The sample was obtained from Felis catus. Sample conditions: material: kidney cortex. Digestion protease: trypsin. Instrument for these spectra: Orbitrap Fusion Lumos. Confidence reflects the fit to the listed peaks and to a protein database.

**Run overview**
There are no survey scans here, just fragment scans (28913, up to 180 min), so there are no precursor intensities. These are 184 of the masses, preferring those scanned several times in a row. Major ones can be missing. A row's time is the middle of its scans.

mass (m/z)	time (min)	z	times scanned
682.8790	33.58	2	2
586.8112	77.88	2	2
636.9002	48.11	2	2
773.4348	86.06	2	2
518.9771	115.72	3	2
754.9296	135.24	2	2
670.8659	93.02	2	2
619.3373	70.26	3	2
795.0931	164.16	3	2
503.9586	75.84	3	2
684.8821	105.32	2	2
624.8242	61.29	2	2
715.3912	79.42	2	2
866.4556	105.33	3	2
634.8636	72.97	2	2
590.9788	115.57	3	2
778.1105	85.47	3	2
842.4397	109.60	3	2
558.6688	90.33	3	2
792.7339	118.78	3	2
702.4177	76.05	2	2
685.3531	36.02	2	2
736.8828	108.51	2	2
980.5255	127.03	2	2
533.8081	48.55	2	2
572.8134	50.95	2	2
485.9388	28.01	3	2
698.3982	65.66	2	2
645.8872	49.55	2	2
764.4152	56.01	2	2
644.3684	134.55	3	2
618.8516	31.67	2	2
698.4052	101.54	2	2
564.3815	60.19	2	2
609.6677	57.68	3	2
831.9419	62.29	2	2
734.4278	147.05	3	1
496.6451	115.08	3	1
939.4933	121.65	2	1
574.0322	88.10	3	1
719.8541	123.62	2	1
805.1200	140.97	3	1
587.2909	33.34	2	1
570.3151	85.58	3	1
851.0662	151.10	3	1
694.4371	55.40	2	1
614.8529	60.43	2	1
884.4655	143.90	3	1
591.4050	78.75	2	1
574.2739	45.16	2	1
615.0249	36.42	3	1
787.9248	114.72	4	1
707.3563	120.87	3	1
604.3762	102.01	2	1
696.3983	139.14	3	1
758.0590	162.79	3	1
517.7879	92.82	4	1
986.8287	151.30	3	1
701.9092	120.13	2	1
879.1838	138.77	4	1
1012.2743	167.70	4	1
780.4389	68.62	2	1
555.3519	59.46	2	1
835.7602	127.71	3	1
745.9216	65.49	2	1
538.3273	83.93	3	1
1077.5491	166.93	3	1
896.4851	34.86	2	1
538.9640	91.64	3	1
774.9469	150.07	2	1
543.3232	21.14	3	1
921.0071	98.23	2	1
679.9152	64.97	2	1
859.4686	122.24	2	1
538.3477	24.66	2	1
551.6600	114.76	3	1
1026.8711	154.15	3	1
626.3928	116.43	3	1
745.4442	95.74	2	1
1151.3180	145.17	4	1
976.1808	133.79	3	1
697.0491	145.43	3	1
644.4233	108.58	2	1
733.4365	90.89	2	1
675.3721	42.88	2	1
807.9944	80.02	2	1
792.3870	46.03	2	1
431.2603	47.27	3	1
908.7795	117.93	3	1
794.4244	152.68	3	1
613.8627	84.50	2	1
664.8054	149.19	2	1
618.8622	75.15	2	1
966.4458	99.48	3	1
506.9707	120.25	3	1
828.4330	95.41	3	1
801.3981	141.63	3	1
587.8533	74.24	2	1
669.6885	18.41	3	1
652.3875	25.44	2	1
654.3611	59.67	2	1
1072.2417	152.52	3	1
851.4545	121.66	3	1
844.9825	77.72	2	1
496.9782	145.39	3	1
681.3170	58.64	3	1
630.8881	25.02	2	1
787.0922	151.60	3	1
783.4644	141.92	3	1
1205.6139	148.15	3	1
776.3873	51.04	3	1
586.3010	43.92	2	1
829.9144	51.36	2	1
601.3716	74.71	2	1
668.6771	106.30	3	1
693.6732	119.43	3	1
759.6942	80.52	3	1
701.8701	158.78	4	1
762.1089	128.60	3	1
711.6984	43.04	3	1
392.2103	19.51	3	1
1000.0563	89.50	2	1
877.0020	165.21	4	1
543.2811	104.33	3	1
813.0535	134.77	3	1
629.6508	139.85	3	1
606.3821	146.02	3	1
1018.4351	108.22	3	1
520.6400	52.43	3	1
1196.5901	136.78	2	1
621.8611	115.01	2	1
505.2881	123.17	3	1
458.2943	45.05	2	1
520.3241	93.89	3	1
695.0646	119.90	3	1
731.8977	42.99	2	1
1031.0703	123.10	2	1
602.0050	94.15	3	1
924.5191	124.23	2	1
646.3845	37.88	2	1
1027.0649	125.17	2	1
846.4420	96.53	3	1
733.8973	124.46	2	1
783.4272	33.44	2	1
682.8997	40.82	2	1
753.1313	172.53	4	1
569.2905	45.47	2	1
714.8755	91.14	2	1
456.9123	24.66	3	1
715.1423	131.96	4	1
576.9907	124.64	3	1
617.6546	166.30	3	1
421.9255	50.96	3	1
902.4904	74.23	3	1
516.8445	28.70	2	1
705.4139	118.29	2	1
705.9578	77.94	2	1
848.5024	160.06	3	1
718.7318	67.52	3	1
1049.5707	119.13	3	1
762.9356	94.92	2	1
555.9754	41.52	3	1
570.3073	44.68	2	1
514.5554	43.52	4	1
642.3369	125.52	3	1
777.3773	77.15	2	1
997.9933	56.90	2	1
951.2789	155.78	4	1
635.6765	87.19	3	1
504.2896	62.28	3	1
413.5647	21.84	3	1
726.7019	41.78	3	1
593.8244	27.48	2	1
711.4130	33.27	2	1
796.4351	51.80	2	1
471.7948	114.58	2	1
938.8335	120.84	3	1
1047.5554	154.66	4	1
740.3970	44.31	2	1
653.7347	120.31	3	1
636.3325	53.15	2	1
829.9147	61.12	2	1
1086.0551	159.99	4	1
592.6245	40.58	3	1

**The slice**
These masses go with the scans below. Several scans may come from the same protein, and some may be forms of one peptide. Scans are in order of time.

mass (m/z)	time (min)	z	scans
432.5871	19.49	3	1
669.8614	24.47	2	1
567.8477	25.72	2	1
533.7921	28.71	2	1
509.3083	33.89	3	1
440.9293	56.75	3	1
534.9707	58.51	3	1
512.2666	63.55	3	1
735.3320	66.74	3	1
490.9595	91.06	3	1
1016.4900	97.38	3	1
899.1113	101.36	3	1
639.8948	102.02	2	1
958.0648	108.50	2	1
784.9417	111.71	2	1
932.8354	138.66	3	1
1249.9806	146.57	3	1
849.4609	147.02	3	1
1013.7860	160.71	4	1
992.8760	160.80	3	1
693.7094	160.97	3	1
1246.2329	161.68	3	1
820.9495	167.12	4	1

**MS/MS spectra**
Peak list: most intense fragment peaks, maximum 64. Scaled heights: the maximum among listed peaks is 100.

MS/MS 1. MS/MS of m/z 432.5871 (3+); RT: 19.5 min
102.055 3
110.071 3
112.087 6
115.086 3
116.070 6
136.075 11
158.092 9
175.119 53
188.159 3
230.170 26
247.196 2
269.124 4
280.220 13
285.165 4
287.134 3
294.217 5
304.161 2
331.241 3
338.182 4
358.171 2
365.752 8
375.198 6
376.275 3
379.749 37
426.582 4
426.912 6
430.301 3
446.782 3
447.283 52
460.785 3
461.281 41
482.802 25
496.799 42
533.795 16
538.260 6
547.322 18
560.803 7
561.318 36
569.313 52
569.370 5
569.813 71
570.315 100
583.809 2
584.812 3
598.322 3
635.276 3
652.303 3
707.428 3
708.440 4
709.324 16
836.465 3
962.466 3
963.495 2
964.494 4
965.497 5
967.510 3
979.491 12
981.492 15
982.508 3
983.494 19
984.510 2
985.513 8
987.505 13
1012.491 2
Suggested sequence: (+229.16)-K(+229.16)GNYAER - confident, 99%
Peak identities: {"102.055": "imm(E)", "112.087": "imm(R-NH3)", "136.075": "imm(Y)", "158.092": "y1-NH3", "175.119": "y1", "230.170": "cleaved tag", "287.134": "y2-NH3", "294.217": "b1 2+", "304.161": "y2", "358.171": "y3-NH3", "375.198": "y3", "379.749": "b3 2+", "426.582": "precursor-H2O 3+", "426.912": "precursor-NH3 3+", "461.281": "b4 2+", "496.799": "b5 2+", "538.260": "y4", "561.318": "b6 2+", "635.276": "y5-NH3", "652.303": "y5", "709.324": "y6"}

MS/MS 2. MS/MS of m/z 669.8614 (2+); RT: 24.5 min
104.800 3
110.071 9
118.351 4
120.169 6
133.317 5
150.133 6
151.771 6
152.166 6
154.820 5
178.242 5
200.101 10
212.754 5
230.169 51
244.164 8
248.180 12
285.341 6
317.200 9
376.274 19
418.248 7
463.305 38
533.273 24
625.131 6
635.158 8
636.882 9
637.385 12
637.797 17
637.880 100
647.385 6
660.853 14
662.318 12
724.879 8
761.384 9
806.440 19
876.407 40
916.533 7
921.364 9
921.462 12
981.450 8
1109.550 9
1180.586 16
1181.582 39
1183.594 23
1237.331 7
Suggested sequence: (+229.16)-STDEVDSK(+229.16) - confident, 99%
Peak identities: {"230.169": "cleaved tag", "317.200": "b1", "376.274": "y1", "418.248": "b2", "463.305": "y2", "533.273": "b3", "660.853": "precursor-H2O 2+", "662.318": "b4", "761.384": "b5", "806.440": "y5", "876.407": "b6", "921.462": "y6"}

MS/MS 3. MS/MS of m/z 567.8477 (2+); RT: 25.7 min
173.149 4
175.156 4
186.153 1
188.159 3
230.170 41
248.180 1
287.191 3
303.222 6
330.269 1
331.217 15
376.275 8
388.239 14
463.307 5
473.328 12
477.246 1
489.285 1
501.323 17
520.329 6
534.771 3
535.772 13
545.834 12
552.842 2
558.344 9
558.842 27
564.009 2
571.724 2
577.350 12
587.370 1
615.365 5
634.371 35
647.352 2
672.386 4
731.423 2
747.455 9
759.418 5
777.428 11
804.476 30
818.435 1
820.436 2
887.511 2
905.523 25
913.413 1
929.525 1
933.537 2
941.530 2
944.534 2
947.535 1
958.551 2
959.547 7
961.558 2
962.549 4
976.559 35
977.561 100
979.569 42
Suggested sequence: (+229.16)-TGLGGGSK(+229.16) - confident, 99%
Peak identities: {"230.170": "cleaved tag", "303.222": "a1", "331.217": "b1", "376.275": "y1", "388.239": "b2", "463.307": "y2", "473.328": "a3", "501.323": "b3", "520.329": "y3", "558.344": "b4", "558.842": "precursor-H2O 2+", "577.350": "y4", "587.370": "a5", "615.365": "b5", "634.371": "y5", "672.386": "b6", "731.423": "a7", "747.455": "y6", "759.418": "b7", "804.476": "y7"}

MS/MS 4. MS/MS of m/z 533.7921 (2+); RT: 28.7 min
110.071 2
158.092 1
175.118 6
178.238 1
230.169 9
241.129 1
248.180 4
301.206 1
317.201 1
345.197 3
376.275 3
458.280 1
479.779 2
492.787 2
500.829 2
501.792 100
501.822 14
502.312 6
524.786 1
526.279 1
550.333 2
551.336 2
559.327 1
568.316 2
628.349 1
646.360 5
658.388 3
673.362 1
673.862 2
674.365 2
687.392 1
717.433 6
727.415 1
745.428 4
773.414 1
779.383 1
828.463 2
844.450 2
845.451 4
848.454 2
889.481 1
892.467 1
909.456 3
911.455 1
Suggested sequence: (+229.16)-DLTSVM(+15.99)R - fairly confident, 90%
Peak identities: {"158.092": "y1-NH3", "175.118": "y1", "230.169": "cleaved tag", "317.201": "a1", "345.197": "b1", "458.280": "b2", "501.792": "precursor-CH4SO 2+", "524.786": "precursor-H2O 2+", "559.327": "b3", "628.349": "b4-H2O", "646.360": "b4", "658.388": "y6-CH4SO", "717.433": "a5", "727.415": "b5-H2O", "745.428": "b5", "828.463": "b6-CH4SO", "892.467": "b6"}

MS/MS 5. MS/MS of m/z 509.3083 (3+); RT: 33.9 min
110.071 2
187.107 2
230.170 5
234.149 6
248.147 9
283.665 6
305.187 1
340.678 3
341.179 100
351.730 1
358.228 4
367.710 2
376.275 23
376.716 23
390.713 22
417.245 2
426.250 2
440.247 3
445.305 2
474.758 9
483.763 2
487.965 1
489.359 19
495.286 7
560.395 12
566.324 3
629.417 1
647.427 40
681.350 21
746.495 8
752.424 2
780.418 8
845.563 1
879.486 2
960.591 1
Suggested sequence: (+229.16)-QHADVVSAIK(+229.16) - confident, 99%
Peak identities: {"110.071": "imm(H)", "187.107": "int VS", "230.170": "cleaved tag", "248.147": "b2 2+", "283.665": "b3 2+", "341.179": "b4 2+", "358.228": "b1", "376.275": "y1", "390.713": "b5 2+", "440.247": "b6 2+", "474.758": "b7-H2O 2+", "483.763": "b7 2+", "489.359": "y2", "495.286": "b2", "560.395": "y3", "566.324": "b3", "629.417": "y4-H2O", "647.427": "y4", "681.350": "b4", "746.495": "y5", "752.424": "a5", "780.418": "b5", "845.563": "y6", "879.486": "b6", "960.591": "y7"}

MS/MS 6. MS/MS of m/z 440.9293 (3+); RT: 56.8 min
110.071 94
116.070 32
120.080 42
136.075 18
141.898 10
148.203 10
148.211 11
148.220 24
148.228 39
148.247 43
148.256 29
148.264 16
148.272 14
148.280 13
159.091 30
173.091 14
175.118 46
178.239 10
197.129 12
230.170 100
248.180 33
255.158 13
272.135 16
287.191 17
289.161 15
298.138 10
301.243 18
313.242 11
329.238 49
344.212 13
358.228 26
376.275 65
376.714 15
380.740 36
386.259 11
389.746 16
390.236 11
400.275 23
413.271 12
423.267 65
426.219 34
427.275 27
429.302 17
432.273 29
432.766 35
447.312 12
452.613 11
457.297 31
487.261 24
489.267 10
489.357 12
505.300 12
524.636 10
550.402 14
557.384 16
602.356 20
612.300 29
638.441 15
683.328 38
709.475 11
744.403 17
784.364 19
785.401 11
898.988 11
Suggested sequence: (+229.16)-VLPVAWHNR - confident, 99%
Peak identities: {"110.071": "imm(H)", "159.091": "imm(W)", "175.118": "y1", "230.170": "cleaved tag", "272.135": "y2-NH3", "289.161": "y2", "298.138": "y4-NH3 2+", "301.243": "a1", "329.238": "b1", "426.219": "y3", "612.300": "y4", "638.441": "b4", "683.328": "y5", "709.475": "b5"}

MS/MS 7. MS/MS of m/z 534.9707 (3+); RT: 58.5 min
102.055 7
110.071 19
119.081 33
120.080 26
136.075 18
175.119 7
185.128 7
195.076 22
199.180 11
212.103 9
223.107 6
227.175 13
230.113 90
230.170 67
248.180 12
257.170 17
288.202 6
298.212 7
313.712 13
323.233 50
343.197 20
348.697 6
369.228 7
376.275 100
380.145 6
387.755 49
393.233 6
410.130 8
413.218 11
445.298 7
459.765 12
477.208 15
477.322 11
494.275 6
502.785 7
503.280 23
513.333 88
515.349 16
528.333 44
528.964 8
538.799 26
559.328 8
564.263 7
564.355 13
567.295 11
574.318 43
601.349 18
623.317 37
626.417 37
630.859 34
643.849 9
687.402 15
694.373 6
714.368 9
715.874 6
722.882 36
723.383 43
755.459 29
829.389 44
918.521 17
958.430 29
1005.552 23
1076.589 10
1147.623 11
Suggested sequence: TQILAASYELHK(+229.16) - confident, 99%
Peak identities: {"102.055": "imm(E)", "110.071": "imm(H)", "136.075": "imm(Y)", "185.128": "int LA", "199.180": "int IL-CO", "212.103": "b2-H2O", "227.175": "int IL", "230.113": "b2", "230.170": "cleaved tag", "257.170": "y2 2+", "298.212": "int ILA", "313.712": "y3 2+", "343.197": "b3", "369.228": "y4-H2O 2+", "376.275": "y1", "380.145": "int SYE", "459.765": "y5 2+", "494.275": "y6-H2O 2+", "503.280": "y6 2+", "513.333": "y2", "528.964": "precursor-H2O 3+", "538.799": "y7 2+", "574.318": "y8 2+", "626.417": "y3", "630.859": "y9 2+", "687.402": "y10 2+", "755.459": "y4", "918.521": "y5", "1005.552": "y6", "1076.589": "y7", "1147.623": "y8"}

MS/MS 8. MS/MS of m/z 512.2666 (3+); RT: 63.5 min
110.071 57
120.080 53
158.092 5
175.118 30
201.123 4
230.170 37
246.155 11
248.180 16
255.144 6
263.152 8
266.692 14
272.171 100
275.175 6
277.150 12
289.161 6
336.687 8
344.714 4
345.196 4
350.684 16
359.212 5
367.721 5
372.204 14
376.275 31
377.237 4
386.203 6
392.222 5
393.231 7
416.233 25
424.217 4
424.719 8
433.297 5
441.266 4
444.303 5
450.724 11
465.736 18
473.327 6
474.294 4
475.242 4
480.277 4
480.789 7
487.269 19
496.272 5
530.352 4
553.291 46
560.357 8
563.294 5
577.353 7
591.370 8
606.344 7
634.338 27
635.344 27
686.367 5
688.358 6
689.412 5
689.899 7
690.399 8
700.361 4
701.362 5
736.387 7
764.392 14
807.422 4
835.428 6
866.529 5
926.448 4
Suggested sequence: (+229.16)-EQFHEFLEAR - confident, 99%
Peak identities: {"110.071": "imm(H)", "120.080": "imm(F)", "158.092": "y1-NH3", "175.118": "y1", "230.170": "cleaved tag", "246.155": "y2", "359.212": "b1", "386.203": "b4 2+", "450.724": "b5 2+", "487.269": "b2", "606.344": "a3", "634.338": "b3", "635.344": "y5", "764.392": "y6"}

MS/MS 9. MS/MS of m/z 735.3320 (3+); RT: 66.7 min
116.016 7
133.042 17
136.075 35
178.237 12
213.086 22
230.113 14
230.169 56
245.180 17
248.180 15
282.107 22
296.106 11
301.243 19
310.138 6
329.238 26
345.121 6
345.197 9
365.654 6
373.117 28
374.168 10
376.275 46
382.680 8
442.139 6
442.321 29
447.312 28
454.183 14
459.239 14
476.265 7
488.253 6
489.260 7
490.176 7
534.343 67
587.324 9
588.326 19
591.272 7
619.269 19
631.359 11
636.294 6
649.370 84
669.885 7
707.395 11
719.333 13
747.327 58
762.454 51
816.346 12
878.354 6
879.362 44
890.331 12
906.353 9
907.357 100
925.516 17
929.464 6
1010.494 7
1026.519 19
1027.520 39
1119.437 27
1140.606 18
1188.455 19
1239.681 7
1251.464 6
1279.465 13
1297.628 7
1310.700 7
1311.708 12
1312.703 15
Suggested sequence: (+229.16)-DNC(+57.02)QC(+57.02)PDC(+57.02)YLDSAK(+229.16) - confident, 99%
Peak identities: {"133.042": "imm(C(cam))", "136.075": "imm(Y)", "213.086": "int PD", "230.169": "cleaved tag", "345.197": "b1", "373.117": "int C(+57.02)PD", "376.275": "y1", "447.312": "y2", "459.239": "b2", "534.343": "y3", "591.272": "a3", "619.269": "b3", "631.359": "y4-H2O", "649.370": "y4", "719.333": "a4", "747.327": "b4", "762.454": "y5", "879.362": "a5", "890.331": "b5-NH3", "907.357": "b5", "925.516": "y6", "1119.437": "b7", "1251.464": "a8", "1279.465": "b8", "1297.628": "y9"}

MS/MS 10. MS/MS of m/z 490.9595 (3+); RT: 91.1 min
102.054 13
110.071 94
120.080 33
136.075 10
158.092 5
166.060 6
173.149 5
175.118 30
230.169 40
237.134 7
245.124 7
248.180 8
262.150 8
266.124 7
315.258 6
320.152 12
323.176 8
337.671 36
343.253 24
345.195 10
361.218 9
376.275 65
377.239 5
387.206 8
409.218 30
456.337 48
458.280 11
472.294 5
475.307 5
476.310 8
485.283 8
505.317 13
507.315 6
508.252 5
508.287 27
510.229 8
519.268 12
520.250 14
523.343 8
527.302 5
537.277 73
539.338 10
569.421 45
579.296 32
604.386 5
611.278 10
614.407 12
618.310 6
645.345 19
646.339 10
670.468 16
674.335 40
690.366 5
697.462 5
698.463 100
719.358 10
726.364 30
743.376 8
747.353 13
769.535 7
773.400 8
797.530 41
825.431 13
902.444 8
Suggested sequence: (+229.16)-LILEVHQFSR - confident, 99%
Peak identities: {"102.054": "imm(E)", "110.071": "imm(H)", "120.080": "imm(F)", "158.092": "y1-NH3", "175.118": "y1", "230.169": "cleaved tag", "237.134": "int VH", "245.124": "y2-NH3", "262.150": "y2", "266.124": "int HQ", "315.258": "a1", "337.671": "y5 2+", "343.253": "b1", "387.206": "y6 2+", "409.218": "y3", "456.337": "b2", "485.283": "precursor-NH3 3+", "519.268": "y4-H2O", "520.250": "y4-NH3", "537.277": "y4", "569.421": "b3", "670.468": "a4", "674.335": "y5", "698.463": "b4", "769.535": "a5", "773.400": "y6", "797.530": "b5", "902.444": "y7"}

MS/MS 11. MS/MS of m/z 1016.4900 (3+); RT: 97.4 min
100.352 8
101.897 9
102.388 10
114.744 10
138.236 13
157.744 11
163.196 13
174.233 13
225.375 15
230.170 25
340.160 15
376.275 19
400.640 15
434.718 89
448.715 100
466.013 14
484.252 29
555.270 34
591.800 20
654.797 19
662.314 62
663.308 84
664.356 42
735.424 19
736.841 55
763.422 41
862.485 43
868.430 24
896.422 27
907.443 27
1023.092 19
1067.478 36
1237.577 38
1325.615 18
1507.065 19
Suggested sequence: (+229.16)-QGSC(+57.02)PHVNTDFPQLGLC(+57.02)QDQC(+57.02)K(+229.16) - fairly confident, 90%
Peak identities: {"230.170": "cleaved tag", "376.275": "y1", "448.715": "b6 2+", "555.270": "b8 2+", "654.797": "b10-NH3 2+", "662.314": "b4", "663.308": "b10 2+", "736.841": "b11 2+", "868.430": "a6", "896.422": "b6", "907.443": "y5", "1067.478": "y6", "1237.577": "y8", "1325.615": "b10"}

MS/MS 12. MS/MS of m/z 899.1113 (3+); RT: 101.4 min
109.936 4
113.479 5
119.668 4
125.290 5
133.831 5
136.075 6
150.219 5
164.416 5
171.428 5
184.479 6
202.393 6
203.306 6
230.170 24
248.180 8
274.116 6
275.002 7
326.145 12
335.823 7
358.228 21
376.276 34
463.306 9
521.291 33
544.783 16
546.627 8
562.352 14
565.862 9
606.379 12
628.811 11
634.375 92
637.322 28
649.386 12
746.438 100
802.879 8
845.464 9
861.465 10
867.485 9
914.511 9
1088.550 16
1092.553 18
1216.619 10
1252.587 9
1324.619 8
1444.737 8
Suggested sequence: (+229.16)-QYLPNNEQGVAC(+57.02)SGSDPSWK(+229.16) - confident, 99%
Peak identities: {"136.075": "imm(Y)", "230.170": "cleaved tag", "274.116": "int SW", "326.145": "int PNN", "358.228": "b1", "376.276": "y1", "521.291": "b2", "562.352": "y2", "606.379": "a3", "634.375": "b3", "649.386": "y3", "746.438": "y4", "845.464": "b5", "861.465": "y5", "1088.550": "b7", "1092.553": "y8", "1216.619": "b8", "1252.587": "y9"}

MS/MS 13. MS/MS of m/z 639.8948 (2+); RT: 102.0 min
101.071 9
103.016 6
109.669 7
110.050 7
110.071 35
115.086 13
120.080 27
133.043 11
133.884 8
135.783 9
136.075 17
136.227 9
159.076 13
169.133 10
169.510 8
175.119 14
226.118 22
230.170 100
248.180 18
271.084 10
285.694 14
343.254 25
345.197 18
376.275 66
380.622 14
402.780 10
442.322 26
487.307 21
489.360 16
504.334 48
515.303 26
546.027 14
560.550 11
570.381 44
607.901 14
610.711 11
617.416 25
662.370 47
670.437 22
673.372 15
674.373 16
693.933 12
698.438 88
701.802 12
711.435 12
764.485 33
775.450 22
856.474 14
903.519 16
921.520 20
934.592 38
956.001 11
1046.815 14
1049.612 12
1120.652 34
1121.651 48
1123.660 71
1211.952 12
Suggested sequence: unassigned

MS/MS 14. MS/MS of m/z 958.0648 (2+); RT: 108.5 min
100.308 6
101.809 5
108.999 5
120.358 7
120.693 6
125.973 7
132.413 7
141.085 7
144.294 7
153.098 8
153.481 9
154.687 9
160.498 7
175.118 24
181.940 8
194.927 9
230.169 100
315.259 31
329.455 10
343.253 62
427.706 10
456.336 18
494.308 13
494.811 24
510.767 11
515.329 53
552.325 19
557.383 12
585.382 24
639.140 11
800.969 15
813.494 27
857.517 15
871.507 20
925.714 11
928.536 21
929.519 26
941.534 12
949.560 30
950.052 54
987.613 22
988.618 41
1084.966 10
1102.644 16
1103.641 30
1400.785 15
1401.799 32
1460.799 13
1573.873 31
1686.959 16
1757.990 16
Suggested sequence: (+229.16)-IIELDDK(+229.16)DQVIR - confident, 99%
Peak identities: {"175.118": "y1", "230.169": "cleaved tag", "315.259": "a1", "343.253": "b1", "456.336": "b2", "494.308": "y6 2+", "515.329": "y4", "557.383": "a3", "585.382": "b3", "813.494": "b5", "928.536": "b6", "949.560": "precursor-NH3 2+", "987.613": "y6", "1102.644": "y7", "1400.785": "b8"}

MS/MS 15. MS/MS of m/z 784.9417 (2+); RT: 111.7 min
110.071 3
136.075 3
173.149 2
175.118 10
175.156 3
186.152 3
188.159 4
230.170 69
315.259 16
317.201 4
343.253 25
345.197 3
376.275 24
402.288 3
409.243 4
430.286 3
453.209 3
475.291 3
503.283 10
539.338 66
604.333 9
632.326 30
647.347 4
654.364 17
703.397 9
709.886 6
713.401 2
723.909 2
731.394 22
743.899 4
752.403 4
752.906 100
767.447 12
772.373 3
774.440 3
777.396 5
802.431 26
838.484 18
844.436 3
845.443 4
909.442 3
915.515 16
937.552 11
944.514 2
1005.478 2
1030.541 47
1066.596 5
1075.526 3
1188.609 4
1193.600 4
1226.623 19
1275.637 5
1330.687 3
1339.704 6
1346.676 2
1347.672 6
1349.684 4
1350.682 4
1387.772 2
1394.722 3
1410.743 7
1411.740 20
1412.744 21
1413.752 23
Suggested sequence: (+229.16)-IC(+57.02)EVALDYK(+229.16) - confident, 99%
Peak identities: {"136.075": "imm(Y)", "230.170": "cleaved tag", "315.259": "a1", "343.253": "b1", "376.275": "y1", "475.291": "a2", "503.283": "b2", "539.338": "y2", "604.333": "a3", "632.326": "b3", "654.364": "y3", "703.397": "a4", "731.394": "b4", "767.447": "y4", "774.440": "a5", "802.431": "b5", "838.484": "y5", "915.515": "b6", "937.552": "y6", "1030.541": "b7", "1066.596": "y7", "1193.600": "b8", "1226.623": "y8"}

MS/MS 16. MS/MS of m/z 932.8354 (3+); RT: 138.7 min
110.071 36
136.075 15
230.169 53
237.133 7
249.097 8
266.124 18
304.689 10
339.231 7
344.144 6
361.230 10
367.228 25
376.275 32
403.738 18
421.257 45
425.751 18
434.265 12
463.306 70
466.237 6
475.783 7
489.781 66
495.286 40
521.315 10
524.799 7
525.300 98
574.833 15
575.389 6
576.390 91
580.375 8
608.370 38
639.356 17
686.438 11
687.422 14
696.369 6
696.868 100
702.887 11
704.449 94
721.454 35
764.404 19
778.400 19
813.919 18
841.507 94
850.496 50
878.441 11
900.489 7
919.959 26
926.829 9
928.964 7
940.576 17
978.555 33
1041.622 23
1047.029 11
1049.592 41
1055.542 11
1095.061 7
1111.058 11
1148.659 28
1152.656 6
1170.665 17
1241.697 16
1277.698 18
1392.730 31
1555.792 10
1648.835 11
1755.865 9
Suggested sequence: (+229.16)-HQILEQAVEDYAETVHQLSK(+229.16) - confident, 99%
Peak identities: {"110.071": "imm(H)", "136.075": "imm(Y)", "230.169": "cleaved tag", "237.133": "int VH", "266.124": "int HQ", "304.689": "b3 2+", "339.231": "a1", "344.144": "int VED", "361.230": "b4 2+", "367.228": "b1", "376.275": "y1", "421.257": "y5 2+", "425.751": "b5 2+", "463.306": "y2", "466.237": "int TVHQ", "489.781": "b6 2+", "495.286": "b2", "521.315": "y7 2+", "525.300": "b7 2+", "574.833": "b8 2+", "576.390": "y3", "580.375": "a3", "608.370": "b3", "639.356": "b9 2+", "686.438": "y4-H2O", "687.422": "y4-NH3", "696.868": "b10 2+", "702.887": "y10 2+", "704.449": "y4", "721.454": "b4", "778.400": "b11 2+", "813.919": "b12 2+", "841.507": "y5", "850.496": "b5", "878.441": "b13 2+", "919.959": "b14-H2O 2+", "926.829": "precursor-H2O 3+", "928.964": "b14 2+", "940.576": "y6", "978.555": "b6", "1041.622": "y7", "1047.029": "b16 2+", "1049.592": "b7", "1095.061": "y17 2+", "1111.058": "b17 2+", "1148.659": "b8", "1152.656": "y8-H2O", "1170.665": "y8", "1241.697": "y9", "1277.698": "b9", "1392.730": "b10", "1555.792": "b11", "1648.835": "y12", "1755.865": "b13"}

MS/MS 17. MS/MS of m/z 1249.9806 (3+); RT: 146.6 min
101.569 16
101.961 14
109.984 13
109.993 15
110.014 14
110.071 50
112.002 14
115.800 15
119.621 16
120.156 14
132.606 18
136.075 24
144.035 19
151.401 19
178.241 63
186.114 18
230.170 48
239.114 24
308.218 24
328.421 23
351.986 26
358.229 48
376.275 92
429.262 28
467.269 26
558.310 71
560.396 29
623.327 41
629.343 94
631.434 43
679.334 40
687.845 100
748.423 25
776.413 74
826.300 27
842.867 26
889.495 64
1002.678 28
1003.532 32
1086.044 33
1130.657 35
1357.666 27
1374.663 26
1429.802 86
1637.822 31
Suggested sequence: (+229.16)-QAEAFLNNQEYVLAHTEMPTTLEGAEAAIK(+229.16) - fairly confident, 90%
Peak identities: {"110.071": "imm(H)", "136.075": "imm(Y)", "230.170": "cleaved tag", "239.114": "int HT", "358.229": "b1", "376.275": "y1", "429.262": "b2", "558.310": "b3", "560.396": "y3", "629.343": "b4", "631.434": "y4", "776.413": "b5", "889.495": "b6", "1003.532": "b7", "1086.044": "b17-NH3 2+", "1130.657": "y9", "1357.666": "b10-NH3", "1374.663": "b10", "1429.802": "y12"}

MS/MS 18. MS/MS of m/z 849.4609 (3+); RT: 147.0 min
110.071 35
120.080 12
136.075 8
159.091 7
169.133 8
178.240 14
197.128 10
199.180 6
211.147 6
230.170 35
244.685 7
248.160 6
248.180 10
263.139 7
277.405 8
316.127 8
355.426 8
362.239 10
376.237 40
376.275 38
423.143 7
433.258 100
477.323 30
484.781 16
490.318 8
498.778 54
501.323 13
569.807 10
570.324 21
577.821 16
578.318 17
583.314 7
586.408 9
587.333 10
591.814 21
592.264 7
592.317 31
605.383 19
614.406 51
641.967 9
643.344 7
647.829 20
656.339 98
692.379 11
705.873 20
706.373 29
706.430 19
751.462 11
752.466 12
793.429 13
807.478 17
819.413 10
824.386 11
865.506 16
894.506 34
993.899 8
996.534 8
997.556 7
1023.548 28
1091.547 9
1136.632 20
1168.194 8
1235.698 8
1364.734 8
Suggested sequence: (+229.16)-LTGLHNMWEVLESTTQTK(+229.16) - confident, 99%
Peak identities: {"110.071": "imm(H)", "159.091": "imm(W)", "230.170": "cleaved tag", "316.127": "int WE", "376.237": "b5 2+", "376.275": "y1", "433.258": "b6 2+", "477.323": "y2", "498.778": "b7 2+", "501.323": "b3", "586.408": "a4", "591.814": "b8 2+", "592.317": "b8 2+ 13C", "605.383": "y3", "614.406": "b4", "647.829": "b9-NH3 2+", "656.339": "b9 2+", "705.873": "b10 2+", "706.373": "b10 2+ 13C", "706.430": "y4", "751.462": "b5", "807.478": "y5", "865.506": "b6", "894.506": "y6", "1023.548": "y7", "1136.632": "y8", "1235.698": "y9", "1364.734": "y10"}

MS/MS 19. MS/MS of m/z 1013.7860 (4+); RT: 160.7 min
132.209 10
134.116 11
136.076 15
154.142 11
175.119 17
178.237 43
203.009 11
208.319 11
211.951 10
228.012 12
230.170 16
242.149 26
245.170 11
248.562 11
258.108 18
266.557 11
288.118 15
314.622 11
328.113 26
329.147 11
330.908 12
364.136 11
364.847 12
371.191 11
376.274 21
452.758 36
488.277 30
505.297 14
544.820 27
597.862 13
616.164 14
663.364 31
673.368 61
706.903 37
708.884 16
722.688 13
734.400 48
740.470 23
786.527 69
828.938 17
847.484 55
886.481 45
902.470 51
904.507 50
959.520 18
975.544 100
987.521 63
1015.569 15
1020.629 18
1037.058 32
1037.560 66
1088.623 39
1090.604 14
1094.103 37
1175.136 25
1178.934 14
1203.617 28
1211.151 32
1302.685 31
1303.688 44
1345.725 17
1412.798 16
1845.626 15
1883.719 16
Suggested sequence: (+229.16)-FQSAAIGALQEASEAYLVGLFEDTNLC(+57.02)AIHAK(+229.16)R - confident, 99%
Peak identities: {"136.076": "imm(Y)", "175.119": "y1", "230.170": "cleaved tag", "242.149": "int LQ", "258.108": "int QE", "288.118": "int EAS", "329.147": "int QEA", "371.191": "int LQE", "505.297": "b2", "663.364": "b4", "706.903": "y10 2+", "734.400": "b5", "740.470": "y4", "828.938": "y12 2+", "847.484": "b6", "902.470": "y13 2+", "904.507": "b7", "975.544": "b8", "987.521": "y15 2+", "1037.058": "y16 2+", "1037.560": "y16 2+ 13C", "1088.623": "b9", "1175.136": "y18 2+", "1345.725": "b11", "1412.798": "y10"}

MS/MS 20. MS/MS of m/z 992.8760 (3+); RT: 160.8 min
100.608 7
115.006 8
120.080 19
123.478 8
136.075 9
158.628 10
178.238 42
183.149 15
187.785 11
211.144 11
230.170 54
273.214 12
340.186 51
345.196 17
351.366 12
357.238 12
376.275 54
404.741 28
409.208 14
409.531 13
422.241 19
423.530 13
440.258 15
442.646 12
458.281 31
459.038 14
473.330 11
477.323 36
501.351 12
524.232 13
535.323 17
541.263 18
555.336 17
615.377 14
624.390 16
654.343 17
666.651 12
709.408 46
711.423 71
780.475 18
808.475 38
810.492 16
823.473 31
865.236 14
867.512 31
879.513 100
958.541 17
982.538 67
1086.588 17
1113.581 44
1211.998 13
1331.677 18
Suggested sequence: (+229.16)-DLPPGVALPLESNLAFMN(+0.98)GVSFTK(+229.16) - confident, 99%
Peak identities: {"120.080": "imm(F)", "183.149": "int LP-CO", "211.144": "int LP", "230.170": "cleaved tag", "340.186": "int PLE", "345.196": "b1", "376.275": "y1", "422.241": "int PPGVA", "458.281": "b2", "477.323": "y2", "535.323": "int PPGVAL", "541.263": "int PLESN", "555.336": "b3", "624.390": "y3", "654.343": "int PLESNL", "709.408": "b5", "711.423": "y4", "808.475": "b6", "810.492": "y5", "867.512": "y6", "879.513": "b7", "982.538": "y7", "1113.581": "y8", "1331.677": "y10"}

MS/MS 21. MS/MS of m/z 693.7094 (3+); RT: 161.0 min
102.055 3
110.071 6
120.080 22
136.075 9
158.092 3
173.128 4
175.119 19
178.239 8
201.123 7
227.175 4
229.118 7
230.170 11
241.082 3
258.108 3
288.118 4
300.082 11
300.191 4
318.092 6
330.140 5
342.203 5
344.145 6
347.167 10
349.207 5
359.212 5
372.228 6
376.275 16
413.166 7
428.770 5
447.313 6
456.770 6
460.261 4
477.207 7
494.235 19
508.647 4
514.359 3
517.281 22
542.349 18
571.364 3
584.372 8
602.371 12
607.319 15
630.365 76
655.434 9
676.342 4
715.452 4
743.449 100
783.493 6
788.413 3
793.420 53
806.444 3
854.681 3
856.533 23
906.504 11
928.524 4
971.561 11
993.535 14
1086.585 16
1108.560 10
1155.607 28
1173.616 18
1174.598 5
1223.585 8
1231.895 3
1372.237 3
Suggested sequence: (+229.16)-ETGLLLDDSLVSLFGN(+0.98)R - confident, 98%
Peak identities: {"102.055": "imm(E)", "120.080": "imm(F)", "158.092": "y1-NH3", "173.128": "int SL-CO", "175.119": "y1", "201.123": "int SL", "227.175": "int LL", "229.118": "int LD", "230.170": "cleaved tag", "300.082": "int DDS-H2O", "300.191": "int SLV", "318.092": "int DDS", "330.140": "y3-NH3", "342.203": "int LLD", "344.145": "int LDD", "347.167": "y3", "359.212": "b1", "460.261": "b2", "477.207": "y4-NH3", "494.235": "y4", "517.281": "b3", "602.371": "a4", "607.319": "y5", "630.365": "b4", "676.342": "y6-H2O", "715.452": "a5", "743.449": "b5", "793.420": "y7", "856.533": "b6", "906.504": "y8", "971.561": "b7", "993.535": "y9", "1086.585": "b8", "1108.560": "y10", "1155.607": "b9-H2O", "1173.616": "b9", "1223.585": "y11"}

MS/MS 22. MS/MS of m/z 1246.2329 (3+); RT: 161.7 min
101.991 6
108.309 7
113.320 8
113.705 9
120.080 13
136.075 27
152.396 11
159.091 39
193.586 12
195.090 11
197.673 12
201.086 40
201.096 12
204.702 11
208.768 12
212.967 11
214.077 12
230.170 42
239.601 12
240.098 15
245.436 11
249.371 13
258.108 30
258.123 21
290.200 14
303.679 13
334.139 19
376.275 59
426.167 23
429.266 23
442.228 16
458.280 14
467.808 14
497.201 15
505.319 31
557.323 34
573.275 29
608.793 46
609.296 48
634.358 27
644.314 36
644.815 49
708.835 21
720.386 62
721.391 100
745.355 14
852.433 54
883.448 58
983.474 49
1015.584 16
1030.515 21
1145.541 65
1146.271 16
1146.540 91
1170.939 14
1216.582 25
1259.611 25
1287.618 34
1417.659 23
Suggested sequence: (+229.16)-AQQYYFDAAEAEAWMSEQELYMMSEEK(+229.16) - confident, 99%
Peak identities: {"120.080": "imm(F)", "136.075": "imm(Y)", "159.091": "imm(W)", "201.086": "int AE", "230.170": "cleaved tag", "240.098": "int EQ-H2O", "258.108": "int EQ", "258.123": "int AW", "334.139": "int FDA", "376.275": "y1", "426.167": "int YFD", "429.266": "b2", "497.201": "int YFDA", "505.319": "y2", "557.323": "b3", "634.358": "y3", "720.386": "b4", "721.391": "y4", "852.433": "y5", "883.448": "b5", "983.474": "y6", "1030.515": "b6", "1145.541": "b7", "1146.540": "y7", "1216.582": "b8", "1259.611": "y8", "1287.618": "b9"}

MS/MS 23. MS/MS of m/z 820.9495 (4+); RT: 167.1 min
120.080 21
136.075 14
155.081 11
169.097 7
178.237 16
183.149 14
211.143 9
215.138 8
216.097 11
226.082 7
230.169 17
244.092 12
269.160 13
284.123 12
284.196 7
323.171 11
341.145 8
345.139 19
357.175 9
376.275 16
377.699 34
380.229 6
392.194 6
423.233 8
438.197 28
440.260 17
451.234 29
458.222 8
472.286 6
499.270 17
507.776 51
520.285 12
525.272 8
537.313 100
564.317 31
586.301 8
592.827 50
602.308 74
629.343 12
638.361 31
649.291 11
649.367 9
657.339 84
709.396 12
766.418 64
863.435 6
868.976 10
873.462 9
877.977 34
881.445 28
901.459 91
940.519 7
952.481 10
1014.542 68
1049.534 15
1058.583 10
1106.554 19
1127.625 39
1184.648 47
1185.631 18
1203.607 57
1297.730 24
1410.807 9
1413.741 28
Suggested sequence: (+229.16)-GPDSAPFLLGLLTNELPLPGPADGATPPPAR - confident, 99%
Peak identities: {"120.080": "imm(F)", "155.081": "int PG", "169.097": "int AP", "183.149": "int LP-CO", "211.143": "int LP", "215.138": "int LT", "216.097": "int TN", "226.082": "int NE-H2O", "230.169": "cleaved tag", "244.092": "int NE", "269.160": "y5 2+", "284.123": "int PAD", "284.196": "int LLG", "323.171": "int PGPA", "341.145": "int GPAD", "345.139": "int TNE", "357.175": "int NEL", "423.233": "y4-NH3", "438.197": "int PGPAD", "440.260": "y4", "458.222": "int LTNE", "499.270": "b3", "520.285": "y5-NH3", "525.272": "y11 2+", "537.313": "y5", "586.301": "b4", "602.308": "y13 2+", "629.343": "a5", "638.361": "y6", "657.339": "b5", "709.396": "y7", "766.418": "y8", "863.435": "y9-H2O", "873.462": "a7", "881.445": "y9", "901.459": "b7", "952.481": "y10", "1014.542": "b8", "1049.534": "y11", "1106.554": "y12", "1127.625": "b9", "1184.648": "b10", "1203.607": "y13", "1297.730": "b11", "1410.807": "b12", "1413.741": "y15"}

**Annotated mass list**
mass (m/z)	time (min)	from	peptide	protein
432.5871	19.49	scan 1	(+229.16)-K(+229.16)GNYAER	Core Histone H2A/H2B/H3 domain-containing protein (A0ABI7YTW4)
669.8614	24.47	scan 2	(+229.16)-STDEVDSK(+229.16)	SPTBN1
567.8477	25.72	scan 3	(+229.16)-TGLGGGSK(+229.16)	MGST3
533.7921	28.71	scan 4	(+229.16)-DLTSVM(+15.99)R	SPTBN1
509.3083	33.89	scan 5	(+229.16)-QHADVVSAIK(+229.16)	SLC9A3R1
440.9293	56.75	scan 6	(+229.16)-VLPVAWHNR	MFGE8
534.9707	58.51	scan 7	TQILAASYELHK(+229.16)	SPTBN1
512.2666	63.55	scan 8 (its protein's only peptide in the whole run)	(+229.16)-EQFHEFLEAR	DUS3L (rests on one peptide)
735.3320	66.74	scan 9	(+229.16)-DNC(+57.02)QC(+57.02)PDC(+57.02)YLDSAK(+229.16)	BBOX1
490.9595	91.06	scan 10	(+229.16)-LILEVHQFSR	SPTBN1
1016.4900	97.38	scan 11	(+229.16)-QGSC(+57.02)PHVNTDFPQLGLC(+57.02)QDQC(+57.02)K(+229.16)	WFDC2
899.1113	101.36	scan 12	(+229.16)-QYLPNNEQGVAC(+57.02)SGSDPSWK(+229.16)	CIAO1
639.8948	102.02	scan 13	no label	-
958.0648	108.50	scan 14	(+229.16)-IIELDDK(+229.16)DQVIR	BBOX1
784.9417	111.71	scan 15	(+229.16)-IC(+57.02)EVALDYK(+229.16)	SPTBN1
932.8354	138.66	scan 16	(+229.16)-HQILEQAVEDYAETVHQLSK(+229.16)	SPTBN1
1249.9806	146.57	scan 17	(+229.16)-QAEAFLNNQEYVLAHTEMPTTLEGAEAAIK(+229.16)	SPTBN1
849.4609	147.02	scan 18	(+229.16)-LTGLHNMWEVLESTTQTK(+229.16)	SPTBN1
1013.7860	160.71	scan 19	(+229.16)-FQSAAIGALQEASEAYLVGLFEDTNLC(+57.02)AIHAK(+229.16)R	a variant or close relative of Core Histone H2A/H2B/H3 domain-containing protein (A0ABI7YTW4)
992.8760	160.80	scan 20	(+229.16)-DLPPGVALPLESNLAFMN(+0.98)GVSFTK(+229.16)	IBA57
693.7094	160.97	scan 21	(+229.16)-ETGLLLDDSLVSLFGN(+0.98)R	Peroxiredoxin-5 (A0ABI7YRC6)
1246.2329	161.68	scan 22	(+229.16)-AQQYYFDAAEAEAWMSEQELYMMSEEK(+229.16)	SPTBN1
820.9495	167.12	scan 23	(+229.16)-GPDSAPFLLGLLTNELPLPGPADGATPPPAR	IBA57

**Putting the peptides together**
- Scans 1 and 19: 2 peptides of Core Histone H2A/H2B/H3 domain-containing protein (A0ABI7YTW4) or of its close relatives.
- Scans 2, 4, 7, 10, 15, 16, 17, 18 and 22: 9 peptides of Spectrin beta chain (SPTBN1, A0ABI7VRP5). These scans cover residues 656-662, 1167-1196, 1342-1359, 1439-1446, 1581-1607, 1621-1640, 1785-1796, 2002-2011 and 2248-2256 of its 2351 residues.
- Scans 9 and 14: 2 peptides of gamma-butyrobetaine dioxygenase (BBOX1, A0ABI7XT10). These scans cover residues 36-49 and 277-288 of its 387 residues.
- Scans 20 and 23: 2 peptides of CAF17 C-terminal domain-containing protein (IBA57, A0ABI7ZZ04). These scans cover residues 168-198 and 343-366 of its 465 residues.